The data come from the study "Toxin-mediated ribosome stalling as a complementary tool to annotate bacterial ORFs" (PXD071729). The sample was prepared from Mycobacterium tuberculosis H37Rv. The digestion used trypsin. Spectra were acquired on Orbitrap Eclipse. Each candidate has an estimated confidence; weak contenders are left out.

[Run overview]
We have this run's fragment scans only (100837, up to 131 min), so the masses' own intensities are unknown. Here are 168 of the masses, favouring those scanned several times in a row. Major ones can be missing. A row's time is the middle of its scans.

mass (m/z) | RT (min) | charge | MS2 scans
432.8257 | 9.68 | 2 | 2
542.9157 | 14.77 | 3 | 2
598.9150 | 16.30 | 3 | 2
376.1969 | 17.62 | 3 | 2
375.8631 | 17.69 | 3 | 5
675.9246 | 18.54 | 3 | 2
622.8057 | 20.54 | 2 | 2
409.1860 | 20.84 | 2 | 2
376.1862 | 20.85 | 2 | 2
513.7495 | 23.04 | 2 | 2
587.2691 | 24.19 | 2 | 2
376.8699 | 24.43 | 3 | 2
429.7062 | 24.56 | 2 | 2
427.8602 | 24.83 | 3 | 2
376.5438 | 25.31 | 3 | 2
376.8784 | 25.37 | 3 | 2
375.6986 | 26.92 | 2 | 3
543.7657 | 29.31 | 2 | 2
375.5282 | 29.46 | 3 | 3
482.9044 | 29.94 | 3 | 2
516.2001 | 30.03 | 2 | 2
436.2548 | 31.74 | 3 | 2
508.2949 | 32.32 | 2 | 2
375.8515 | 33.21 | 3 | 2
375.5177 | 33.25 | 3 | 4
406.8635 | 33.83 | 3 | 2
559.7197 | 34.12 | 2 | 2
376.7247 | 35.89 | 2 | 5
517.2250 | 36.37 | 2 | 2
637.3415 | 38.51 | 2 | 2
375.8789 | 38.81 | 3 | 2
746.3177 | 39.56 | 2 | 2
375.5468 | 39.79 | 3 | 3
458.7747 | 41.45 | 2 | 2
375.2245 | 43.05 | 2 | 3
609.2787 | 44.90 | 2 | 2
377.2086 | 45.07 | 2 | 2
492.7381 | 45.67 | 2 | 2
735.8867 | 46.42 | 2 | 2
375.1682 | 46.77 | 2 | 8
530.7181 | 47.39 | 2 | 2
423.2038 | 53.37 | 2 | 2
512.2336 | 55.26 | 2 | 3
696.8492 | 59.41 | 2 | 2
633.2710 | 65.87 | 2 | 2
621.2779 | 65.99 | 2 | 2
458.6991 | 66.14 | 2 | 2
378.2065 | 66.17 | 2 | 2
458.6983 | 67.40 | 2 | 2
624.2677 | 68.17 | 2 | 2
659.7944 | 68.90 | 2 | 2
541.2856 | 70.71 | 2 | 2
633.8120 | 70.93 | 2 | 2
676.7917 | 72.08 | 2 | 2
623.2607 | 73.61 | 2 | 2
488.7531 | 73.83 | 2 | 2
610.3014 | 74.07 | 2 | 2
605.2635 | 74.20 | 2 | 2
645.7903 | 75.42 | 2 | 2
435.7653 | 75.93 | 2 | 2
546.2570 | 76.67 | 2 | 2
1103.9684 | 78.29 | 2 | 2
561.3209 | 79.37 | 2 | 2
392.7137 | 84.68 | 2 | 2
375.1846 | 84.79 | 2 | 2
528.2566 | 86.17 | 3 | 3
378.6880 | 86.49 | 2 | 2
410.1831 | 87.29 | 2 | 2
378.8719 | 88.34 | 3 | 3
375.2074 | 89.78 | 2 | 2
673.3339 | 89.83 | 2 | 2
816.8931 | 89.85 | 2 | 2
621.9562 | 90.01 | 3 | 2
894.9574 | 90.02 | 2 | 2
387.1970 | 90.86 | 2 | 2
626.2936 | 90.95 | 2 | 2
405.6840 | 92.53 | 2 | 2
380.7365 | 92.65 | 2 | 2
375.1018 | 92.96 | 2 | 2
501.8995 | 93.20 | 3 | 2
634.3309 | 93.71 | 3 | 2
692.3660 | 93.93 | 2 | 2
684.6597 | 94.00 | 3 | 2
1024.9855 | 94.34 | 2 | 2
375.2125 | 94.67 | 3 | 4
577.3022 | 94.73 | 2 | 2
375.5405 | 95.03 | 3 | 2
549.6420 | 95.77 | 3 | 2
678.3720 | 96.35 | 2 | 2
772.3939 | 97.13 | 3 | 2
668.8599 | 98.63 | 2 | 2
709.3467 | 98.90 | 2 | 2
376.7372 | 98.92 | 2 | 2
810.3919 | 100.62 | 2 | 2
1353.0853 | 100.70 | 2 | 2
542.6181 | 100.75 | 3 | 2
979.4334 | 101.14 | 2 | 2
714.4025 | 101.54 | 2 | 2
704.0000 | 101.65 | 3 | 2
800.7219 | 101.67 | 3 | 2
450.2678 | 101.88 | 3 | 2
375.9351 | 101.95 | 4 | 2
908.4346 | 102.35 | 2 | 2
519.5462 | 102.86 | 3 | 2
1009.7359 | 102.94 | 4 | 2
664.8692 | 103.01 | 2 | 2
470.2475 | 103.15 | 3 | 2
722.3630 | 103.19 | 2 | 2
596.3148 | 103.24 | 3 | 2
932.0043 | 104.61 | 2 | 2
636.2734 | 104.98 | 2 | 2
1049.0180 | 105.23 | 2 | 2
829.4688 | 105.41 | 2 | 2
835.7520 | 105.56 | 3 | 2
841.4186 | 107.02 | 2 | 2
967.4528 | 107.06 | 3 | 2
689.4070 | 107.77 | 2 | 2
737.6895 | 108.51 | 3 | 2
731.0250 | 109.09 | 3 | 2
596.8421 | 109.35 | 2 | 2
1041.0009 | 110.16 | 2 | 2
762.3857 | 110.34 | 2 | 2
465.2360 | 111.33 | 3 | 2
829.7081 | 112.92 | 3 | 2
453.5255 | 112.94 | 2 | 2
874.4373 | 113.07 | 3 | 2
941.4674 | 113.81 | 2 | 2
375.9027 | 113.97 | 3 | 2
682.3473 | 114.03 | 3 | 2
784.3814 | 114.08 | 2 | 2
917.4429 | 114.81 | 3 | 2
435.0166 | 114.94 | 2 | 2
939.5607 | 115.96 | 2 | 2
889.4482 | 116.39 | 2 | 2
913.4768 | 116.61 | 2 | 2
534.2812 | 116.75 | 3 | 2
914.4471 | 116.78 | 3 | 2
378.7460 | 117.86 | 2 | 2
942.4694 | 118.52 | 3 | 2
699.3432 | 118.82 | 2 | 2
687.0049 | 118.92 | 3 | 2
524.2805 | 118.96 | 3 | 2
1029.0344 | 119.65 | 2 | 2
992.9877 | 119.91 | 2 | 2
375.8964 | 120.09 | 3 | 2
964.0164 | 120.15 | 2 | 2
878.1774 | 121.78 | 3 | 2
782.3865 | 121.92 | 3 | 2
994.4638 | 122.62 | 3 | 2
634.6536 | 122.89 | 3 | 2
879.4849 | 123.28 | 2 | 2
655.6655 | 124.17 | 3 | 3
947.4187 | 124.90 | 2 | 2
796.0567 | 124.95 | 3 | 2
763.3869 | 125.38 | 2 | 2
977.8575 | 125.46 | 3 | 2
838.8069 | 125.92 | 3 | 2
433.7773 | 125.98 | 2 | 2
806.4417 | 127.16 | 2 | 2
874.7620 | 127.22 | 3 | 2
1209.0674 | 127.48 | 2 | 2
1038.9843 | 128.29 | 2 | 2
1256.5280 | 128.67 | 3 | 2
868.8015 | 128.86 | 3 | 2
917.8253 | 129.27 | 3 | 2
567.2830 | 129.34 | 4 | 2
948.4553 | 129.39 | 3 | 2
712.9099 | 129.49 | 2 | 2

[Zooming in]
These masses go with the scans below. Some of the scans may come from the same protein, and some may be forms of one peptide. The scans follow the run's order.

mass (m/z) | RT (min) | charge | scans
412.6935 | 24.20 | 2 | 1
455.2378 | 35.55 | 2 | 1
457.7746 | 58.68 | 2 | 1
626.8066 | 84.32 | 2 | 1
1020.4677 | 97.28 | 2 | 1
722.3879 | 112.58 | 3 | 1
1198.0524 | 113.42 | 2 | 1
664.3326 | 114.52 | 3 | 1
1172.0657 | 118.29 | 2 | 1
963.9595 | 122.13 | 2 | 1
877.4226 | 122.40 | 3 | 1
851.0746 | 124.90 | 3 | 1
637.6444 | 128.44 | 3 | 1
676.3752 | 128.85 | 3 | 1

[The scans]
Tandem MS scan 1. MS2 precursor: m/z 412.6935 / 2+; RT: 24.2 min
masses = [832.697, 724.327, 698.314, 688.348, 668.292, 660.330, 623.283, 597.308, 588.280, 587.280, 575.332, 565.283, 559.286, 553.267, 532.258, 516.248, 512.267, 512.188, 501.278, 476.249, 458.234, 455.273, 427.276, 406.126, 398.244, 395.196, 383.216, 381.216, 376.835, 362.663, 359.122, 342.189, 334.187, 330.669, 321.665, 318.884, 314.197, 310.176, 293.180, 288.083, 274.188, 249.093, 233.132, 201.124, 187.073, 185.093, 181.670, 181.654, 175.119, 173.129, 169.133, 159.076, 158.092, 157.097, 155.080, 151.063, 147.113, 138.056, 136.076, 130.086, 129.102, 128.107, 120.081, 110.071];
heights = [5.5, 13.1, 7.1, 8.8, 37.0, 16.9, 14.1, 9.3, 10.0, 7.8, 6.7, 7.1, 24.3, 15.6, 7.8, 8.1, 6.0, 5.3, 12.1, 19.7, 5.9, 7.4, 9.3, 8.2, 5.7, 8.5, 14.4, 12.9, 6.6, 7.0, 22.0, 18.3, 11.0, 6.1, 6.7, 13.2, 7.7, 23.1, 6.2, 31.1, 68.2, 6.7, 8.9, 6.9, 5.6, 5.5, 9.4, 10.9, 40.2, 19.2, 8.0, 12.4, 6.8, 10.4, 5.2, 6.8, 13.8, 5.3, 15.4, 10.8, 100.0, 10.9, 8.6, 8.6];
Peptide: GVDGDAYK
P(correct): 0.99
From: Uncharacterized protein Rv0559c (Rv0559c, P9WKL3)
Peak annotations: 147.113 -> y1+ +K; 310.176 -> y2+ +Y; 381.216 -> y3+ +A; 553.267 -> y5+ +GD; 668.292 -> y6+ +D; 157.097 -> b2+ +GV; 130.086 -> y1-NH3+; 129.102 -> a2+; 288.083 -> internal DGD; 359.122 -> internal DGDA; 136.076 -> Y immonium

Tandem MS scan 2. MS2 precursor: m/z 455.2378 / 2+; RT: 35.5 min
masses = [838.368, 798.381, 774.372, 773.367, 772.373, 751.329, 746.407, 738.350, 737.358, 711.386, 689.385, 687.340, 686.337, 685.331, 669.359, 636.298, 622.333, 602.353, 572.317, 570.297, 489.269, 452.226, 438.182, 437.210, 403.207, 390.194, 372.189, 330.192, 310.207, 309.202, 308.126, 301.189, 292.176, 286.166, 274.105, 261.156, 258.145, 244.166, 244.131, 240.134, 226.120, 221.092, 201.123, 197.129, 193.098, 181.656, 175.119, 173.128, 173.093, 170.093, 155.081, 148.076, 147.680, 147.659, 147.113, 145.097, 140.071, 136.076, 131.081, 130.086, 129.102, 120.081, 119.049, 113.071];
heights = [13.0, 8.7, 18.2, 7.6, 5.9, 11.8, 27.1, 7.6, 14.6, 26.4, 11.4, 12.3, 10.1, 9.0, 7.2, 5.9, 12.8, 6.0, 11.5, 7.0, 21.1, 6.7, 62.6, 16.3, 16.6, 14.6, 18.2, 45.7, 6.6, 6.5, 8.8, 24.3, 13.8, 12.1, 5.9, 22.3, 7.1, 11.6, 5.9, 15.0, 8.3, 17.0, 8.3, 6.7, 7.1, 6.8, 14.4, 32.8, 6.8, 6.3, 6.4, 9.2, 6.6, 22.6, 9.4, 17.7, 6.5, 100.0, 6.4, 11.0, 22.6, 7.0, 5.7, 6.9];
Peptide: YGSLVENK
P(correct): 0.99
From: Probable glycerophosphodiester phosphodiesterase 1 (glpQ1, P9WMU3)
Peak annotations: 147.113 -> y1+ +K; 261.156 -> y2+ +N; 489.269 -> y4+ +VE; 602.353 -> y5+ +L; 689.385 -> y6+ +S; 746.407 -> y7+ +G; 221.092 -> b2+ +YG; 308.126 -> b3+ +S; 129.102 -> y1-H2O+; 130.086 -> y1-NH3+; 244.131 -> y2-NH3+; 372.189 -> y3-H2O+; 193.098 -> a2+; 240.134 -> internal GSL-H2O; 258.145 -> internal GSL; 136.076 -> Y immonium

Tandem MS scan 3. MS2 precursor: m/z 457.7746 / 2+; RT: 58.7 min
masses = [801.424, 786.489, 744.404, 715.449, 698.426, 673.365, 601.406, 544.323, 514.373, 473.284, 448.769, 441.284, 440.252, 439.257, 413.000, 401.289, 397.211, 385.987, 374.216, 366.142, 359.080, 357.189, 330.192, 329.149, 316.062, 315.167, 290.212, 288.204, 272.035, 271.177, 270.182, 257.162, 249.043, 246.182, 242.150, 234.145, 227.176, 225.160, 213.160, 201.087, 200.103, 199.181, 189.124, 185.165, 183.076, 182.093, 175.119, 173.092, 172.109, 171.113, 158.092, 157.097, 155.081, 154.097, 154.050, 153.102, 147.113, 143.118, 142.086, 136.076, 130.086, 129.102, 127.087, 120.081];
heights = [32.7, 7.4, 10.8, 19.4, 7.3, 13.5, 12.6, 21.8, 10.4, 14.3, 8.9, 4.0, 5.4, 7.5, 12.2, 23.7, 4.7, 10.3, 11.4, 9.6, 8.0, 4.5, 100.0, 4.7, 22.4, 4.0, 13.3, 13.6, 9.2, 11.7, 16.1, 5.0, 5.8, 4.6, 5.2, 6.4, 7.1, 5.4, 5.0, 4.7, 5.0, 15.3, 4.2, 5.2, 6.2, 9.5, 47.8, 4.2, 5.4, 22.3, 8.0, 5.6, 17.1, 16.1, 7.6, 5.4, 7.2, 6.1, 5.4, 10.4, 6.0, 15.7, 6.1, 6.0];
Peptide: QANSLLLR
P(correct): 0.99
From: 3'-phosphoadenosine 5'-phosphate phosphatase (cysQ, P9WKJ1)
Peak annotations: 175.119 -> y1+ +R; 288.204 -> y2+ +L; 401.289 -> y3+ +L; 514.373 -> y4+ +L; 601.406 -> y5+ +S; 715.449 -> y6+ +N; 786.489 -> y7+ +A; 200.103 -> b2+ +QA; 158.092 -> y1-NH3+; 271.177 -> y2-NH3+; 698.426 -> y6-NH3+; 182.093 -> b2-H2O+; 183.076 -> b2-NH3+; 172.109 -> a2+; 448.769 -> prec-H2O++; 315.167 -> internal NSL
Likely co-fragmented peptide: LGAEAVAQR/2 at m/z 457.76, with 171.113 -> b2+; 242.150 -> b3+; 374.216 -> y3+; 473.284 -> y4+; 544.323 -> y5+; 673.365 -> y6+; 744.404 -> y7+; 801.424 -> y8+

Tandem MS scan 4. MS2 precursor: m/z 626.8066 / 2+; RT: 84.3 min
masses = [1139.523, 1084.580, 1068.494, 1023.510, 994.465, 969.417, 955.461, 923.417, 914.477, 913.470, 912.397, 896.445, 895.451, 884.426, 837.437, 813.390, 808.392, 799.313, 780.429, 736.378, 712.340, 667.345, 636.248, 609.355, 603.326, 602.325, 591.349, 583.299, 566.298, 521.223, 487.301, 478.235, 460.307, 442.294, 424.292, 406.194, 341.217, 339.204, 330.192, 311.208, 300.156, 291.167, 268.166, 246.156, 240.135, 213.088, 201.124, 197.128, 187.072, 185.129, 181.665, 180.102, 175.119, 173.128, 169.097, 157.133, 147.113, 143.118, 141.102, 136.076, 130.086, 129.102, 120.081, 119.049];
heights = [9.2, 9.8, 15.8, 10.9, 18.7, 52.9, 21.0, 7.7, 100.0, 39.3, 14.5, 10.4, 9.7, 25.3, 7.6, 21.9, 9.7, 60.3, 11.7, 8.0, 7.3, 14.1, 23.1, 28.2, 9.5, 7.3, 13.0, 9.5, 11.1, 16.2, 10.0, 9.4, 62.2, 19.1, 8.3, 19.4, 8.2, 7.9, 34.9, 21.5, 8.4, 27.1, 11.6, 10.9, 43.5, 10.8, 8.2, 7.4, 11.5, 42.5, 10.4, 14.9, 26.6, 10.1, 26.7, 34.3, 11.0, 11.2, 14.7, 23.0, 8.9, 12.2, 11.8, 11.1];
Peptide: LAVGIYDDDGSK
P(correct): 0.99
From: Aminopeptidase N (pepN, L7N655)
Peak annotations: 147.113 -> y1+ +K; 291.167 -> y3+ +GS; 406.194 -> y4+ +D; 521.223 -> y5+ +D; 636.248 -> y6+ +D; 799.313 -> y7+ +Y; 912.397 -> y8+ +I; 969.417 -> y9+ +G; 1068.494 -> y10+ +V; 1139.523 -> y11+ +A; 185.129 -> b2+ +LA; 341.217 -> b4+ +VG; 129.102 -> y1-H2O+; 130.086 -> y1-NH3+; 157.133 -> a2+; 136.076 -> Y immonium
Likely co-fragmented peptide: APAVPVDDLAQR/2 at m/z 626.34, with 169.097 -> b2+; 175.119 -> y1+; 240.135 -> b3+; 339.204 -> b4+; 487.301 -> y4+; 602.325 -> y5+; 913.470 -> y8+

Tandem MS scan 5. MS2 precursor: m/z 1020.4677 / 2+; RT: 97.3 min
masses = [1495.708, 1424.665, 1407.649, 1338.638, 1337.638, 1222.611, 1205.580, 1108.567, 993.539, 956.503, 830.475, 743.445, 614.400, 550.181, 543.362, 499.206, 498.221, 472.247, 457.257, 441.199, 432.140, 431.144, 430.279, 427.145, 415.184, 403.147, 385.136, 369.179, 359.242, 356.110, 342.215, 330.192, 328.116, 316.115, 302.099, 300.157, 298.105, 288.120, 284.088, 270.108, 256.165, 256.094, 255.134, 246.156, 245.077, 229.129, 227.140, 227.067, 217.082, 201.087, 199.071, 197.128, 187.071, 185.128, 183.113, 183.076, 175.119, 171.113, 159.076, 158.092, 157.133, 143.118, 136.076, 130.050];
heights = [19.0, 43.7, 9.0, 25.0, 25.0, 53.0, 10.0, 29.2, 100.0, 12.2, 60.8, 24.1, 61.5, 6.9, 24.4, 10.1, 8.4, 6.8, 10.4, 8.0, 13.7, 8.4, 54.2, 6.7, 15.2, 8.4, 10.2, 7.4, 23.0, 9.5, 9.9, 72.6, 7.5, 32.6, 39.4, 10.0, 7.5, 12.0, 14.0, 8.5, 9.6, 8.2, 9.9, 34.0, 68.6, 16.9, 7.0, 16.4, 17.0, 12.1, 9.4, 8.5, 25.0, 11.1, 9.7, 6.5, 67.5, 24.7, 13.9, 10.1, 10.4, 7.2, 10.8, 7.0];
Peptide: unidentified
Part of the spectrum fits: LGEDEASDNDYSEALALAR/2 at m/z 1019.96, with 171.113 -> b2+; 175.119 -> y1+; 246.156 -> y2+; 300.157 -> b3+; 359.242 -> y3+; 415.184 -> b4+; 430.279 -> y4+; 543.362 -> y5+; 614.400 -> y6+; 743.445 -> y7+; 830.475 -> y8+; 993.539 -> y9+; 1108.567 -> y10+; 1222.611 -> y11+; 1337.638 -> y12+; 1424.665 -> y13+; 1495.708 -> y14+

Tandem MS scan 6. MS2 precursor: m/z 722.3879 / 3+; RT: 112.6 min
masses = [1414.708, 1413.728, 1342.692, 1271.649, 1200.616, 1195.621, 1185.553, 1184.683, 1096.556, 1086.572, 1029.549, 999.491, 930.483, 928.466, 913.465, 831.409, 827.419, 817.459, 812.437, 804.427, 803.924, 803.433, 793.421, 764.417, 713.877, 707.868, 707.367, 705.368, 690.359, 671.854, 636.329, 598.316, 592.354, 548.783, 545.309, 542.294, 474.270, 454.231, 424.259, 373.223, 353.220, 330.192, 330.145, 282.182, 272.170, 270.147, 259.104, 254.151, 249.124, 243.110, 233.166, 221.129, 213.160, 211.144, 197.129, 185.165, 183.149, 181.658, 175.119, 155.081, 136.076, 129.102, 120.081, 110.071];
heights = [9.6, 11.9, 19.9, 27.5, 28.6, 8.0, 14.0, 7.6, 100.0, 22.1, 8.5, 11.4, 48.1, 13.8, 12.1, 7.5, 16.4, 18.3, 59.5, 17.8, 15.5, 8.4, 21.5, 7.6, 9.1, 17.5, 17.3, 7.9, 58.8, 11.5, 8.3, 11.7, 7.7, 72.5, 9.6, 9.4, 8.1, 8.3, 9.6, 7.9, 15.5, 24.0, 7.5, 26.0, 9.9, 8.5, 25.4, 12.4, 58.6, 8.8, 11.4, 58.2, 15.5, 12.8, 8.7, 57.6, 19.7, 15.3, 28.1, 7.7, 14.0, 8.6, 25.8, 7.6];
Peptide: VISNGAPLAAANGVHTFATTPR
P(correct): 0.99
From: Aminopeptidase N (pepN, L7N655)
Peak annotations: 175.119 -> y1+ +R; 272.170 -> y2+ +P; 373.223 -> y3+ +T; 474.270 -> y4+ +T; 545.309 -> y5+ +A; 793.421 -> y7+ +TF; 930.483 -> y8+ +H; 1029.549 -> y9+ +V; 1086.572 -> y10+ +G; 1200.616 -> y11+ +N; 1271.649 -> y12+ +A; 636.329 -> y12++; 1342.692 -> y13+ +A; 671.854 -> y13++; 1413.728 -> y14+ +A; 707.367 -> y14++; 812.437 -> y16++ +PL; 213.160 -> b2+ +VI; 542.294 -> b6+; 913.465 -> y8-NH3+; 803.433 -> y16-H2O++; 803.924 -> y16-NH3++; 282.182 -> b3-H2O+; 454.231 -> b5-NH3+; 185.165 -> a2+; 183.149 -> internal PL-CO; 211.144 -> internal PL; 221.129 -> internal TF-CO; 243.110 -> internal NGA; 249.124 -> internal TF; 259.104 -> internal SNG; 353.220 -> internal APLA; 424.259 -> internal PLAAA; 110.071 -> H immonium; 120.081 -> F immonium; 707.868 -> y14++ iso1; 804.427 -> y16-NH3++ iso1

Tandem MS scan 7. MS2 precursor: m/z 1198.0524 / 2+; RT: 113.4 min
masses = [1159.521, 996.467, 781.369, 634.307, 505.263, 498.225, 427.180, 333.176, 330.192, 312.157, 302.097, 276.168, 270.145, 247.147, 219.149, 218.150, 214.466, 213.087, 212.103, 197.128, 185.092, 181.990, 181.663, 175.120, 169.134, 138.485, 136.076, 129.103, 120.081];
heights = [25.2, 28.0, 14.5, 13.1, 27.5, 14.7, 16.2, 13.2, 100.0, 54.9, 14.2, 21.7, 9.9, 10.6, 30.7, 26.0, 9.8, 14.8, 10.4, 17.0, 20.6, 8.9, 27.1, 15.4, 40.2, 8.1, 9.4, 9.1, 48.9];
Peptide: FVDPVDGETYLYSQFETADAK
P(correct): 0.90
From: Aminopeptidase N (pepN, L7N655)
Peak annotations: 218.150 -> y2+ +AK; 333.176 -> y3+ +D; 505.263 -> y5+ +TA; 634.307 -> y6+ +E; 781.369 -> y7+ +F; 996.467 -> y9+ +SQ; 1159.521 -> y10+ +Y; 247.147 -> b2+ +FV; 129.103 -> y1-H2O+; 219.149 -> a2+; 302.097 -> internal DGE; 312.157 -> internal VDP; 427.180 -> internal DPVD; 120.081 -> F immonium; 136.076 -> Y immonium

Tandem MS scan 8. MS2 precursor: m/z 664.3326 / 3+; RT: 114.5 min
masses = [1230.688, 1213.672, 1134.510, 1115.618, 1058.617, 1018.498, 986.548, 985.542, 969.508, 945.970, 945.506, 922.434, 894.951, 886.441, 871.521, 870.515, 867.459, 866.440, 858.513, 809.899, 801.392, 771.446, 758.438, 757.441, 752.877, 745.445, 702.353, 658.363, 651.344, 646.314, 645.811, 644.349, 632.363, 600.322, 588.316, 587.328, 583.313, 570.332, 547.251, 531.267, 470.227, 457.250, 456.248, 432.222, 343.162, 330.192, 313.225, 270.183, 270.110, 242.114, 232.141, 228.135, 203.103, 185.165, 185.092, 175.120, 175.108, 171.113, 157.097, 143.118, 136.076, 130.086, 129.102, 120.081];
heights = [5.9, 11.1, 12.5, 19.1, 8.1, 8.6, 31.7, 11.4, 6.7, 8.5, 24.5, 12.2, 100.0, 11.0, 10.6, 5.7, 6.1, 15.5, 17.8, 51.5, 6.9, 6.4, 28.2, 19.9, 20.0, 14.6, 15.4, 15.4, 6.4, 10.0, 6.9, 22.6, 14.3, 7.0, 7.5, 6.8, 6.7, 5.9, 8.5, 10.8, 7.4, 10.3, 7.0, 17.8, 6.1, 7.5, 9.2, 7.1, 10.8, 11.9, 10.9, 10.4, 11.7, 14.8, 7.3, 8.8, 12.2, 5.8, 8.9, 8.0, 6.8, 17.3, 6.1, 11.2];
Peptide: TTGLNTLRPDFEVDAEGR
P(correct): 0.99
From: Aminopeptidase N (pepN, L7N655)
Peak annotations: 175.120 -> y1+ +R; 232.141 -> y2+ +G; 432.222 -> y4+ +AE; 547.251 -> y5+ +D; 646.314 -> y6+ +V; 922.434 -> y8+ +FE; 1134.510 -> y10+ +PD; 645.811 -> y11++ +R; 702.353 -> y12++ +L; 752.877 -> y13++ +T; 809.899 -> y14++ +N; 866.440 -> y15++ +L; 894.951 -> y16++ +G; 203.103 -> b2+ +TT; 801.392 -> y14-NH3++; 886.441 -> y16-NH3++; 185.092 -> b2-H2O+; 242.114 -> b3-H2O+; 470.227 -> b5-NH3+; 175.108 -> a2+; 143.118 -> internal GL-CO; 171.113 -> internal GL; 228.135 -> internal LN; 120.081 -> F immonium

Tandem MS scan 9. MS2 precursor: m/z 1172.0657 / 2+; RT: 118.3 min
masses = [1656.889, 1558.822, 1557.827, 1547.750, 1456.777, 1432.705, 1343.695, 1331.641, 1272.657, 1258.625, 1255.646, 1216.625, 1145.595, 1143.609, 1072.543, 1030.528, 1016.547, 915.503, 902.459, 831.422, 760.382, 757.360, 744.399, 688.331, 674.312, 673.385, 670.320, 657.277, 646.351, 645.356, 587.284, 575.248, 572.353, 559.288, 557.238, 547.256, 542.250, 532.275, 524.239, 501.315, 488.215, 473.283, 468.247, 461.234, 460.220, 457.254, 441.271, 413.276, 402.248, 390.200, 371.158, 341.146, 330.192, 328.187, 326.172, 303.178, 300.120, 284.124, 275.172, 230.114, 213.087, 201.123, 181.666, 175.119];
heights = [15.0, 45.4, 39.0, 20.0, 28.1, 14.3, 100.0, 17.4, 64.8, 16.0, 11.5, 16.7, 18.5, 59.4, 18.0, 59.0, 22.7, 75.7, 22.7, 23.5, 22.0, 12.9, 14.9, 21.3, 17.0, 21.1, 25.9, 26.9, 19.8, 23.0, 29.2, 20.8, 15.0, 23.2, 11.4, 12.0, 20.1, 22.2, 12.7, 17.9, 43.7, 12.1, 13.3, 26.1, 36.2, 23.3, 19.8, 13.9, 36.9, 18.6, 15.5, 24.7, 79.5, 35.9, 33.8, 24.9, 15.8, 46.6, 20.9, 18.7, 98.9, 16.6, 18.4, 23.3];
Peptide: AAPDLTDDLTDAELAADLAADAGK
P(correct): 0.90
From: 3'-phosphoadenosine 5'-phosphate phosphatase (cysQ, P9WKJ1)
Peak annotations: 275.172 -> y3+ +AGK; 390.200 -> y4+ +D; 461.234 -> y5+ +A; 532.275 -> y6+ +A; 645.356 -> y7+ +L; 760.382 -> y8+ +D; 831.422 -> y9+ +A; 902.459 -> y10+ +A; 468.247 -> b5+

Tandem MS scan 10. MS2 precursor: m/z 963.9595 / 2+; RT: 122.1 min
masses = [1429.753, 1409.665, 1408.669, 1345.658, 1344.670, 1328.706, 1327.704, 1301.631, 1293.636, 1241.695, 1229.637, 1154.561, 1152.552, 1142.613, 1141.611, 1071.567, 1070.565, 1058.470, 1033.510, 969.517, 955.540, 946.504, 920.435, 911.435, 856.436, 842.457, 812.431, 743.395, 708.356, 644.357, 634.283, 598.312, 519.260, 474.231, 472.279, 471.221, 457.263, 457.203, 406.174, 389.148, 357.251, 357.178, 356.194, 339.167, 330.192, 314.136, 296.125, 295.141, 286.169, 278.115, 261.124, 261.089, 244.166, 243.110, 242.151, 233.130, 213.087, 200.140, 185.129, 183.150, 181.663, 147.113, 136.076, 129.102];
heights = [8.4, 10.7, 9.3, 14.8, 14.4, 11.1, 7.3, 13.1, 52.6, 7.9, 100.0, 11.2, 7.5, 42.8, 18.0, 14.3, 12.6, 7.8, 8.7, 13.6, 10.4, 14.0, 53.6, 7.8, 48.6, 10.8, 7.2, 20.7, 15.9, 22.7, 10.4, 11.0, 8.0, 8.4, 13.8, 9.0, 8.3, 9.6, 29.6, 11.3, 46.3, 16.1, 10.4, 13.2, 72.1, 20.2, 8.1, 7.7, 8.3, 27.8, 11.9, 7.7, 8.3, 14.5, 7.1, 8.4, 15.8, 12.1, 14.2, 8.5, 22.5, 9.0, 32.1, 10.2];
Peptide: YNQLDPYLPDLLM[+15.9949]C[+57.0215]R
P(correct): 0.99
From: 3'-phosphoadenosine 5'-phosphate phosphatase (cysQ, P9WKJ1)
Peak annotations: 708.356 -> y5+; 920.435 -> y7+ +PD; 1033.510 -> y8+ +L; 1293.636 -> y10+ +PY; 1408.669 -> y11+ +D; 278.115 -> b2+ +YN; 406.174 -> b3+ +Q; 519.260 -> b4+ +L; 634.283 -> b5+ +D; 644.357 -> y5-CH4SO+; 856.436 -> y7-CH4SO+; 969.517 -> y8-CH4SO+; 1229.637 -> y10-CH4SO+; 1344.670 -> y11-CH4SO+; 261.089 -> b2-NH3+; 389.148 -> b3-NH3+; 356.194 -> internal NQL; 357.178 -> internal QLD; 471.221 -> internal NQLD; 136.076 -> Y immonium; 1409.665 -> y11+ iso1
Likely co-fragmented peptide: LATPDTSVADLVGDVDPIK/2 at m/z 963.51, with 147.113 -> y1+; 185.129 -> b2+; 357.251 -> y3+; 472.279 -> y4+; 743.395 -> y7+; 1141.611 -> y11+

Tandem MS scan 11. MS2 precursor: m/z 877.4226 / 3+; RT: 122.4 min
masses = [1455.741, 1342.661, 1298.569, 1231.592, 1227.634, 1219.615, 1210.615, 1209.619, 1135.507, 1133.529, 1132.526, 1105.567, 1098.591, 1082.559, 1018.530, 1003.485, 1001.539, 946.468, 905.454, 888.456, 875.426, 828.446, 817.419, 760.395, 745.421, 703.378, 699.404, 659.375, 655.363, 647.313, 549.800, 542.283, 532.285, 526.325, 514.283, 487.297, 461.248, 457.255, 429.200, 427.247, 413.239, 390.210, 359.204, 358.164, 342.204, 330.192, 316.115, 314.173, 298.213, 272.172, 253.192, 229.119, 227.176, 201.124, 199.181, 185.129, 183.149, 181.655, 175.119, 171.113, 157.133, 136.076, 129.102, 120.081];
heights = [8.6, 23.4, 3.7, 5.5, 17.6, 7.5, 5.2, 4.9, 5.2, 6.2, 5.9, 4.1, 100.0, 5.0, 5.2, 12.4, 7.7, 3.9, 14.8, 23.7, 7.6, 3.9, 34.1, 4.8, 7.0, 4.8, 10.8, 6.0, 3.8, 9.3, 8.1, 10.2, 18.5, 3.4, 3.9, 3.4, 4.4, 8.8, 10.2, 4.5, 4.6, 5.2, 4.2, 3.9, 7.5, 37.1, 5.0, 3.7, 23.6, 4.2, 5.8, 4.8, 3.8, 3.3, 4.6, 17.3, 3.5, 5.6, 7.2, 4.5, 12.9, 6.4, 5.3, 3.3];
Peptide: EAEPGSDHQLAYINSLC[+57.0215]SSVLSPR
P(correct): 0.90
From: Aminopeptidase N (pepN, L7N655)
Peak annotations: 175.119 -> y1+ +R; 272.172 -> y2+ +P; 359.204 -> y3+ +S; 745.421 -> y7+; 905.454 -> y8+ +C[+57.0215]; 1018.530 -> y9+ +L; 1105.567 -> y10+ +S; 1219.615 -> y11+ +N; 1135.507 -> b11+; 1298.569 -> b12+ +Y; 136.076 -> Y immonium
Likely co-fragmented peptide: ALILDEPLAGLDAASQR/2 at m/z 876.98, with 185.129 -> b2+; 298.213 -> b3+; 390.210 -> y3+; 461.248 -> y4+; 526.325 -> b5+; 532.285 -> y5+; 647.313 -> y6+; 655.363 -> b6+; 760.395 -> y7+; 817.419 -> y8+; 888.456 -> y9+; 1001.539 -> y10+; 1098.591 -> y11+; 1227.634 -> y12+; 1342.661 -> y13+; 1455.741 -> y14+

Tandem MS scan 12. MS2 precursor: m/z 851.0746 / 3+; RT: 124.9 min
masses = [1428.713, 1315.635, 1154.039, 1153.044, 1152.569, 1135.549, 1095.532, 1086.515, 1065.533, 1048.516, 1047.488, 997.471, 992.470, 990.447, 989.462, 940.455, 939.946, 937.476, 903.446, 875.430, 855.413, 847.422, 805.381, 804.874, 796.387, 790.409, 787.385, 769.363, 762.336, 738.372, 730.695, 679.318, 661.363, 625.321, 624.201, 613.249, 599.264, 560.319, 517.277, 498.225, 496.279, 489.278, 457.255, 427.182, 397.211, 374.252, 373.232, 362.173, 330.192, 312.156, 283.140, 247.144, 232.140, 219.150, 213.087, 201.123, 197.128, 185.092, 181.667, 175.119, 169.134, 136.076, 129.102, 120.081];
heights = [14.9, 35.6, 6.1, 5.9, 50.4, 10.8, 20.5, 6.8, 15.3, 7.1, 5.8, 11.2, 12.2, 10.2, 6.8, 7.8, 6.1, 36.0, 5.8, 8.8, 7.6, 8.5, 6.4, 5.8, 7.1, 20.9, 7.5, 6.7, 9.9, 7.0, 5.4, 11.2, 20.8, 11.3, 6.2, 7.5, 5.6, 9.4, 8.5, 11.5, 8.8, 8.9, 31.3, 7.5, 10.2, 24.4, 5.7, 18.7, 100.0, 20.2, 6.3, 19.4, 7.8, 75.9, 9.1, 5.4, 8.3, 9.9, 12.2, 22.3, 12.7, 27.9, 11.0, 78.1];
Relative to scan 7, this peptide measures about 156.11 Da heavier. Recurring here: scan 7's b2+. Moved by the same mass: scan 7's y2+ to 374.252 (y3+ here), y3+ to 489.278 (y4+ here), y5+ to 661.363 (y6+ here), y6+ to 790.409 (y7+ here), y7+ to 937.476 (y8+ here).
Peptide: FVDPVDGETYLYSQFETADAKR
P(correct): 0.99
From: Aminopeptidase N (pepN, L7N655)
Peak annotations: 175.119 -> y1+ +R; 374.252 -> y3+ +AK; 489.278 -> y4+ +D; 560.319 -> y5+ +A; 661.363 -> y6+ +T; 790.409 -> y7+ +E; 937.476 -> y8+ +F; 1065.533 -> y9+ +Q; 1152.569 -> y10+ +S; 1315.635 -> y11+ +Y; 1428.713 -> y12+ +L; 796.387 -> y13++ +Y; 939.946 -> y16++ +GET; 997.471 -> y17++ +D; 1095.532 -> y19++ +PV; 1153.044 -> y20++ +D; 247.144 -> b2+ +FV; 362.173 -> b3+ +D; 1048.516 -> y9-NH3+; 1135.549 -> y10-NH3+; 787.385 -> y13-H2O++; 1086.515 -> y19-H2O++; 219.150 -> a2+; 169.134 -> internal PV-CO; 185.092 -> internal DP-CO; 197.128 -> internal PV; 213.087 -> internal DP; 312.156 -> internal VDP; 427.182 -> internal DPVD; 599.264 -> internal PVDGET; 120.081 -> F immonium; 136.076 -> Y immonium; 940.455 -> y16++ iso1

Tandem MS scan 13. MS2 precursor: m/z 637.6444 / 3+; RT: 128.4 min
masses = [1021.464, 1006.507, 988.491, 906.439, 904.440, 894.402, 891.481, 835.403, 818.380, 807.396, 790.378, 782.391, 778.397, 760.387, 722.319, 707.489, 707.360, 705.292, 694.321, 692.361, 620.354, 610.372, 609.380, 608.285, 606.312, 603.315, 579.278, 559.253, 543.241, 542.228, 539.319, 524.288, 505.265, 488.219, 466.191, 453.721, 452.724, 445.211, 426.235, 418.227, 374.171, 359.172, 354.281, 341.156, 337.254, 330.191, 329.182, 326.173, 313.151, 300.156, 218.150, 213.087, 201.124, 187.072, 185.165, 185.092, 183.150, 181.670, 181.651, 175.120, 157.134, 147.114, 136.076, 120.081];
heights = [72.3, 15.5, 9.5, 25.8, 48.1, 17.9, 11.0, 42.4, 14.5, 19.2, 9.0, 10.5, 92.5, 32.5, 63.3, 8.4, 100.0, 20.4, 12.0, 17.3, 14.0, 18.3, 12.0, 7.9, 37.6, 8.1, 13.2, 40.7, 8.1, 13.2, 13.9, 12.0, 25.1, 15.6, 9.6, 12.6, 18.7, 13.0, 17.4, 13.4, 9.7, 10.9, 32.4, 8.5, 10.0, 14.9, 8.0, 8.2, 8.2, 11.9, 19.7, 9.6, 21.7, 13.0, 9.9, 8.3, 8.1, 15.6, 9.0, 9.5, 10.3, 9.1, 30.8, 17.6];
Peptide: YNQLDPYLPDLLMC[+57.0215]R
P(correct): 0.90
From: 3'-phosphoadenosine 5'-phosphate phosphatase (cysQ, P9WKJ1)
Peak annotations: 175.120 -> y1+ +R; 466.191 -> y3+ +MC[+57.0215]; 579.278 -> y4+ +L; 692.361 -> y5+ +L; 807.396 -> y6+ +D; 904.440 -> y7+ +P; 452.724 -> y7++; 894.402 -> b7+; 136.076 -> Y immonium
Likely co-fragmented peptide: NPFEAYLADIATTSAEAK/3 at m/z 637.98, with 147.114 -> y1+; 218.150 -> y2+; 359.172 -> b3+; 488.219 -> b4+; 505.265 -> y5+; 559.253 -> b5+; 606.312 -> y6+; 707.360 -> y7+; 722.319 -> b6+; 778.397 -> y8+; 835.403 -> b7+; 891.481 -> y9+; 906.439 -> b8+; 1006.507 -> y10+; 1021.464 -> b9+

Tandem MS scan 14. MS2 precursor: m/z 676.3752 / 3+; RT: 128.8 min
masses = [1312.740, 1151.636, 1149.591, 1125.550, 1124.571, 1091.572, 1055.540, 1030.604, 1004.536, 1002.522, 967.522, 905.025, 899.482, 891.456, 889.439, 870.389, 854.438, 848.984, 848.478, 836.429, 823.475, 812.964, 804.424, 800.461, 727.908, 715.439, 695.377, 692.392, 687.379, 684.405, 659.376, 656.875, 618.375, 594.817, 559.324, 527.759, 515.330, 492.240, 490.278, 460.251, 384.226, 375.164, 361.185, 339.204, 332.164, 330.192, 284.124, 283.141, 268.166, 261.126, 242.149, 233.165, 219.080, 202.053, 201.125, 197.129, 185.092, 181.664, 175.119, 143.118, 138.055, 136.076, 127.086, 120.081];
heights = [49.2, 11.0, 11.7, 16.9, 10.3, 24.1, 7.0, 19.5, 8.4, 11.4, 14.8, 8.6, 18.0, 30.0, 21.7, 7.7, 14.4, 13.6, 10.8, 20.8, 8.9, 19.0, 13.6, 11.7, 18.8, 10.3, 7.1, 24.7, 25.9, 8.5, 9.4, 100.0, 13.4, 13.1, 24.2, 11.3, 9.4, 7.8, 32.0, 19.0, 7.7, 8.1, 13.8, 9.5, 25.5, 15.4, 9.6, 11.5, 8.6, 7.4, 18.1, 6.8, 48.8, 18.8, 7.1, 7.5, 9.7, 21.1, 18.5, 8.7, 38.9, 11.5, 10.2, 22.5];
Peptide: AM[+15.9949]IAGIAAPGQGELLKPFAR
P(correct): 0.99
From: Aminopeptidase N (pepN, L7N655)
Peak annotations: 175.119 -> y1+ +R; 490.278 -> y4+ +PFA; 618.375 -> y5+ +K; 1030.604 -> y9+; 1312.740 -> y12+ +PGQ; 656.875 -> y12++; 692.392 -> y13++ +A; 727.908 -> y14++ +A; 812.964 -> y16++ +GI; 848.478 -> y17++ +A; 905.025 -> y18++ +I; 219.080 -> b2+ +AM[+15.9949]; 332.164 -> b3+ +I; 268.166 -> b3-CH4SO+; 339.204 -> b4-CH4SO+; 242.149 -> internal IAG; 283.141 -> internal PGQ; 120.081 -> F immonium; 848.984 -> y17++ iso1

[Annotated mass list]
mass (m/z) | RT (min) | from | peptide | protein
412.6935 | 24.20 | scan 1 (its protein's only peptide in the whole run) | GVDGDAYK | Rv0559c (rests on one peptide)
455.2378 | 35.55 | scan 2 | YGSLVENK | glpQ1
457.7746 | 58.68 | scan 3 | QANSLLLR | cysQ
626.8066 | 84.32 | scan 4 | LAVGIYDDDGSK | pepN
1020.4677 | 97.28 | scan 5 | unassigned | -
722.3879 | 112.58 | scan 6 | VISNGAPLAAANGVHTFATTPR | pepN
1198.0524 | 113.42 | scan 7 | FVDPVDGETYLYSQFETADAK | pepN
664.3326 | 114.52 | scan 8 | TTGLNTLRPDFEVDAEGR | pepN
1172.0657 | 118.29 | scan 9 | AAPDLTDDLTDAELAADLAADAGK | cysQ
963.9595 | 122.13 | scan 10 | YNQLDPYLPDLLM[+15.9949]C[+57.0215]R | cysQ
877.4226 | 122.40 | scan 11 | EAEPGSDHQLAYINSLC[+57.0215]SSVLSPR | pepN
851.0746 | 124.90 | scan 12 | FVDPVDGETYLYSQFETADAKR | pepN
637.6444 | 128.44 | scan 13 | YNQLDPYLPDLLMC[+57.0215]R | cysQ
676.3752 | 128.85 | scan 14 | AM[+15.9949]IAGIAAPGQGELLKPFAR | pepN

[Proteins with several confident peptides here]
- Scans 3, 9, 10 and 13: 3 peptides of 3'-phosphoadenosine 5'-phosphate phosphatase (cysQ, P9WKJ1). These scans cover residues 5-28, 52-59 and 237-251 of its 267 residues.
- Scans 4, 6, 7, 8, 11, 12 and 14: 7 peptides of Aminopeptidase N (pepN, L7N655). These scans cover residues 116-137, 163-184, 447-464, 487-498, 643-666 and 766-785 of its 861 residues.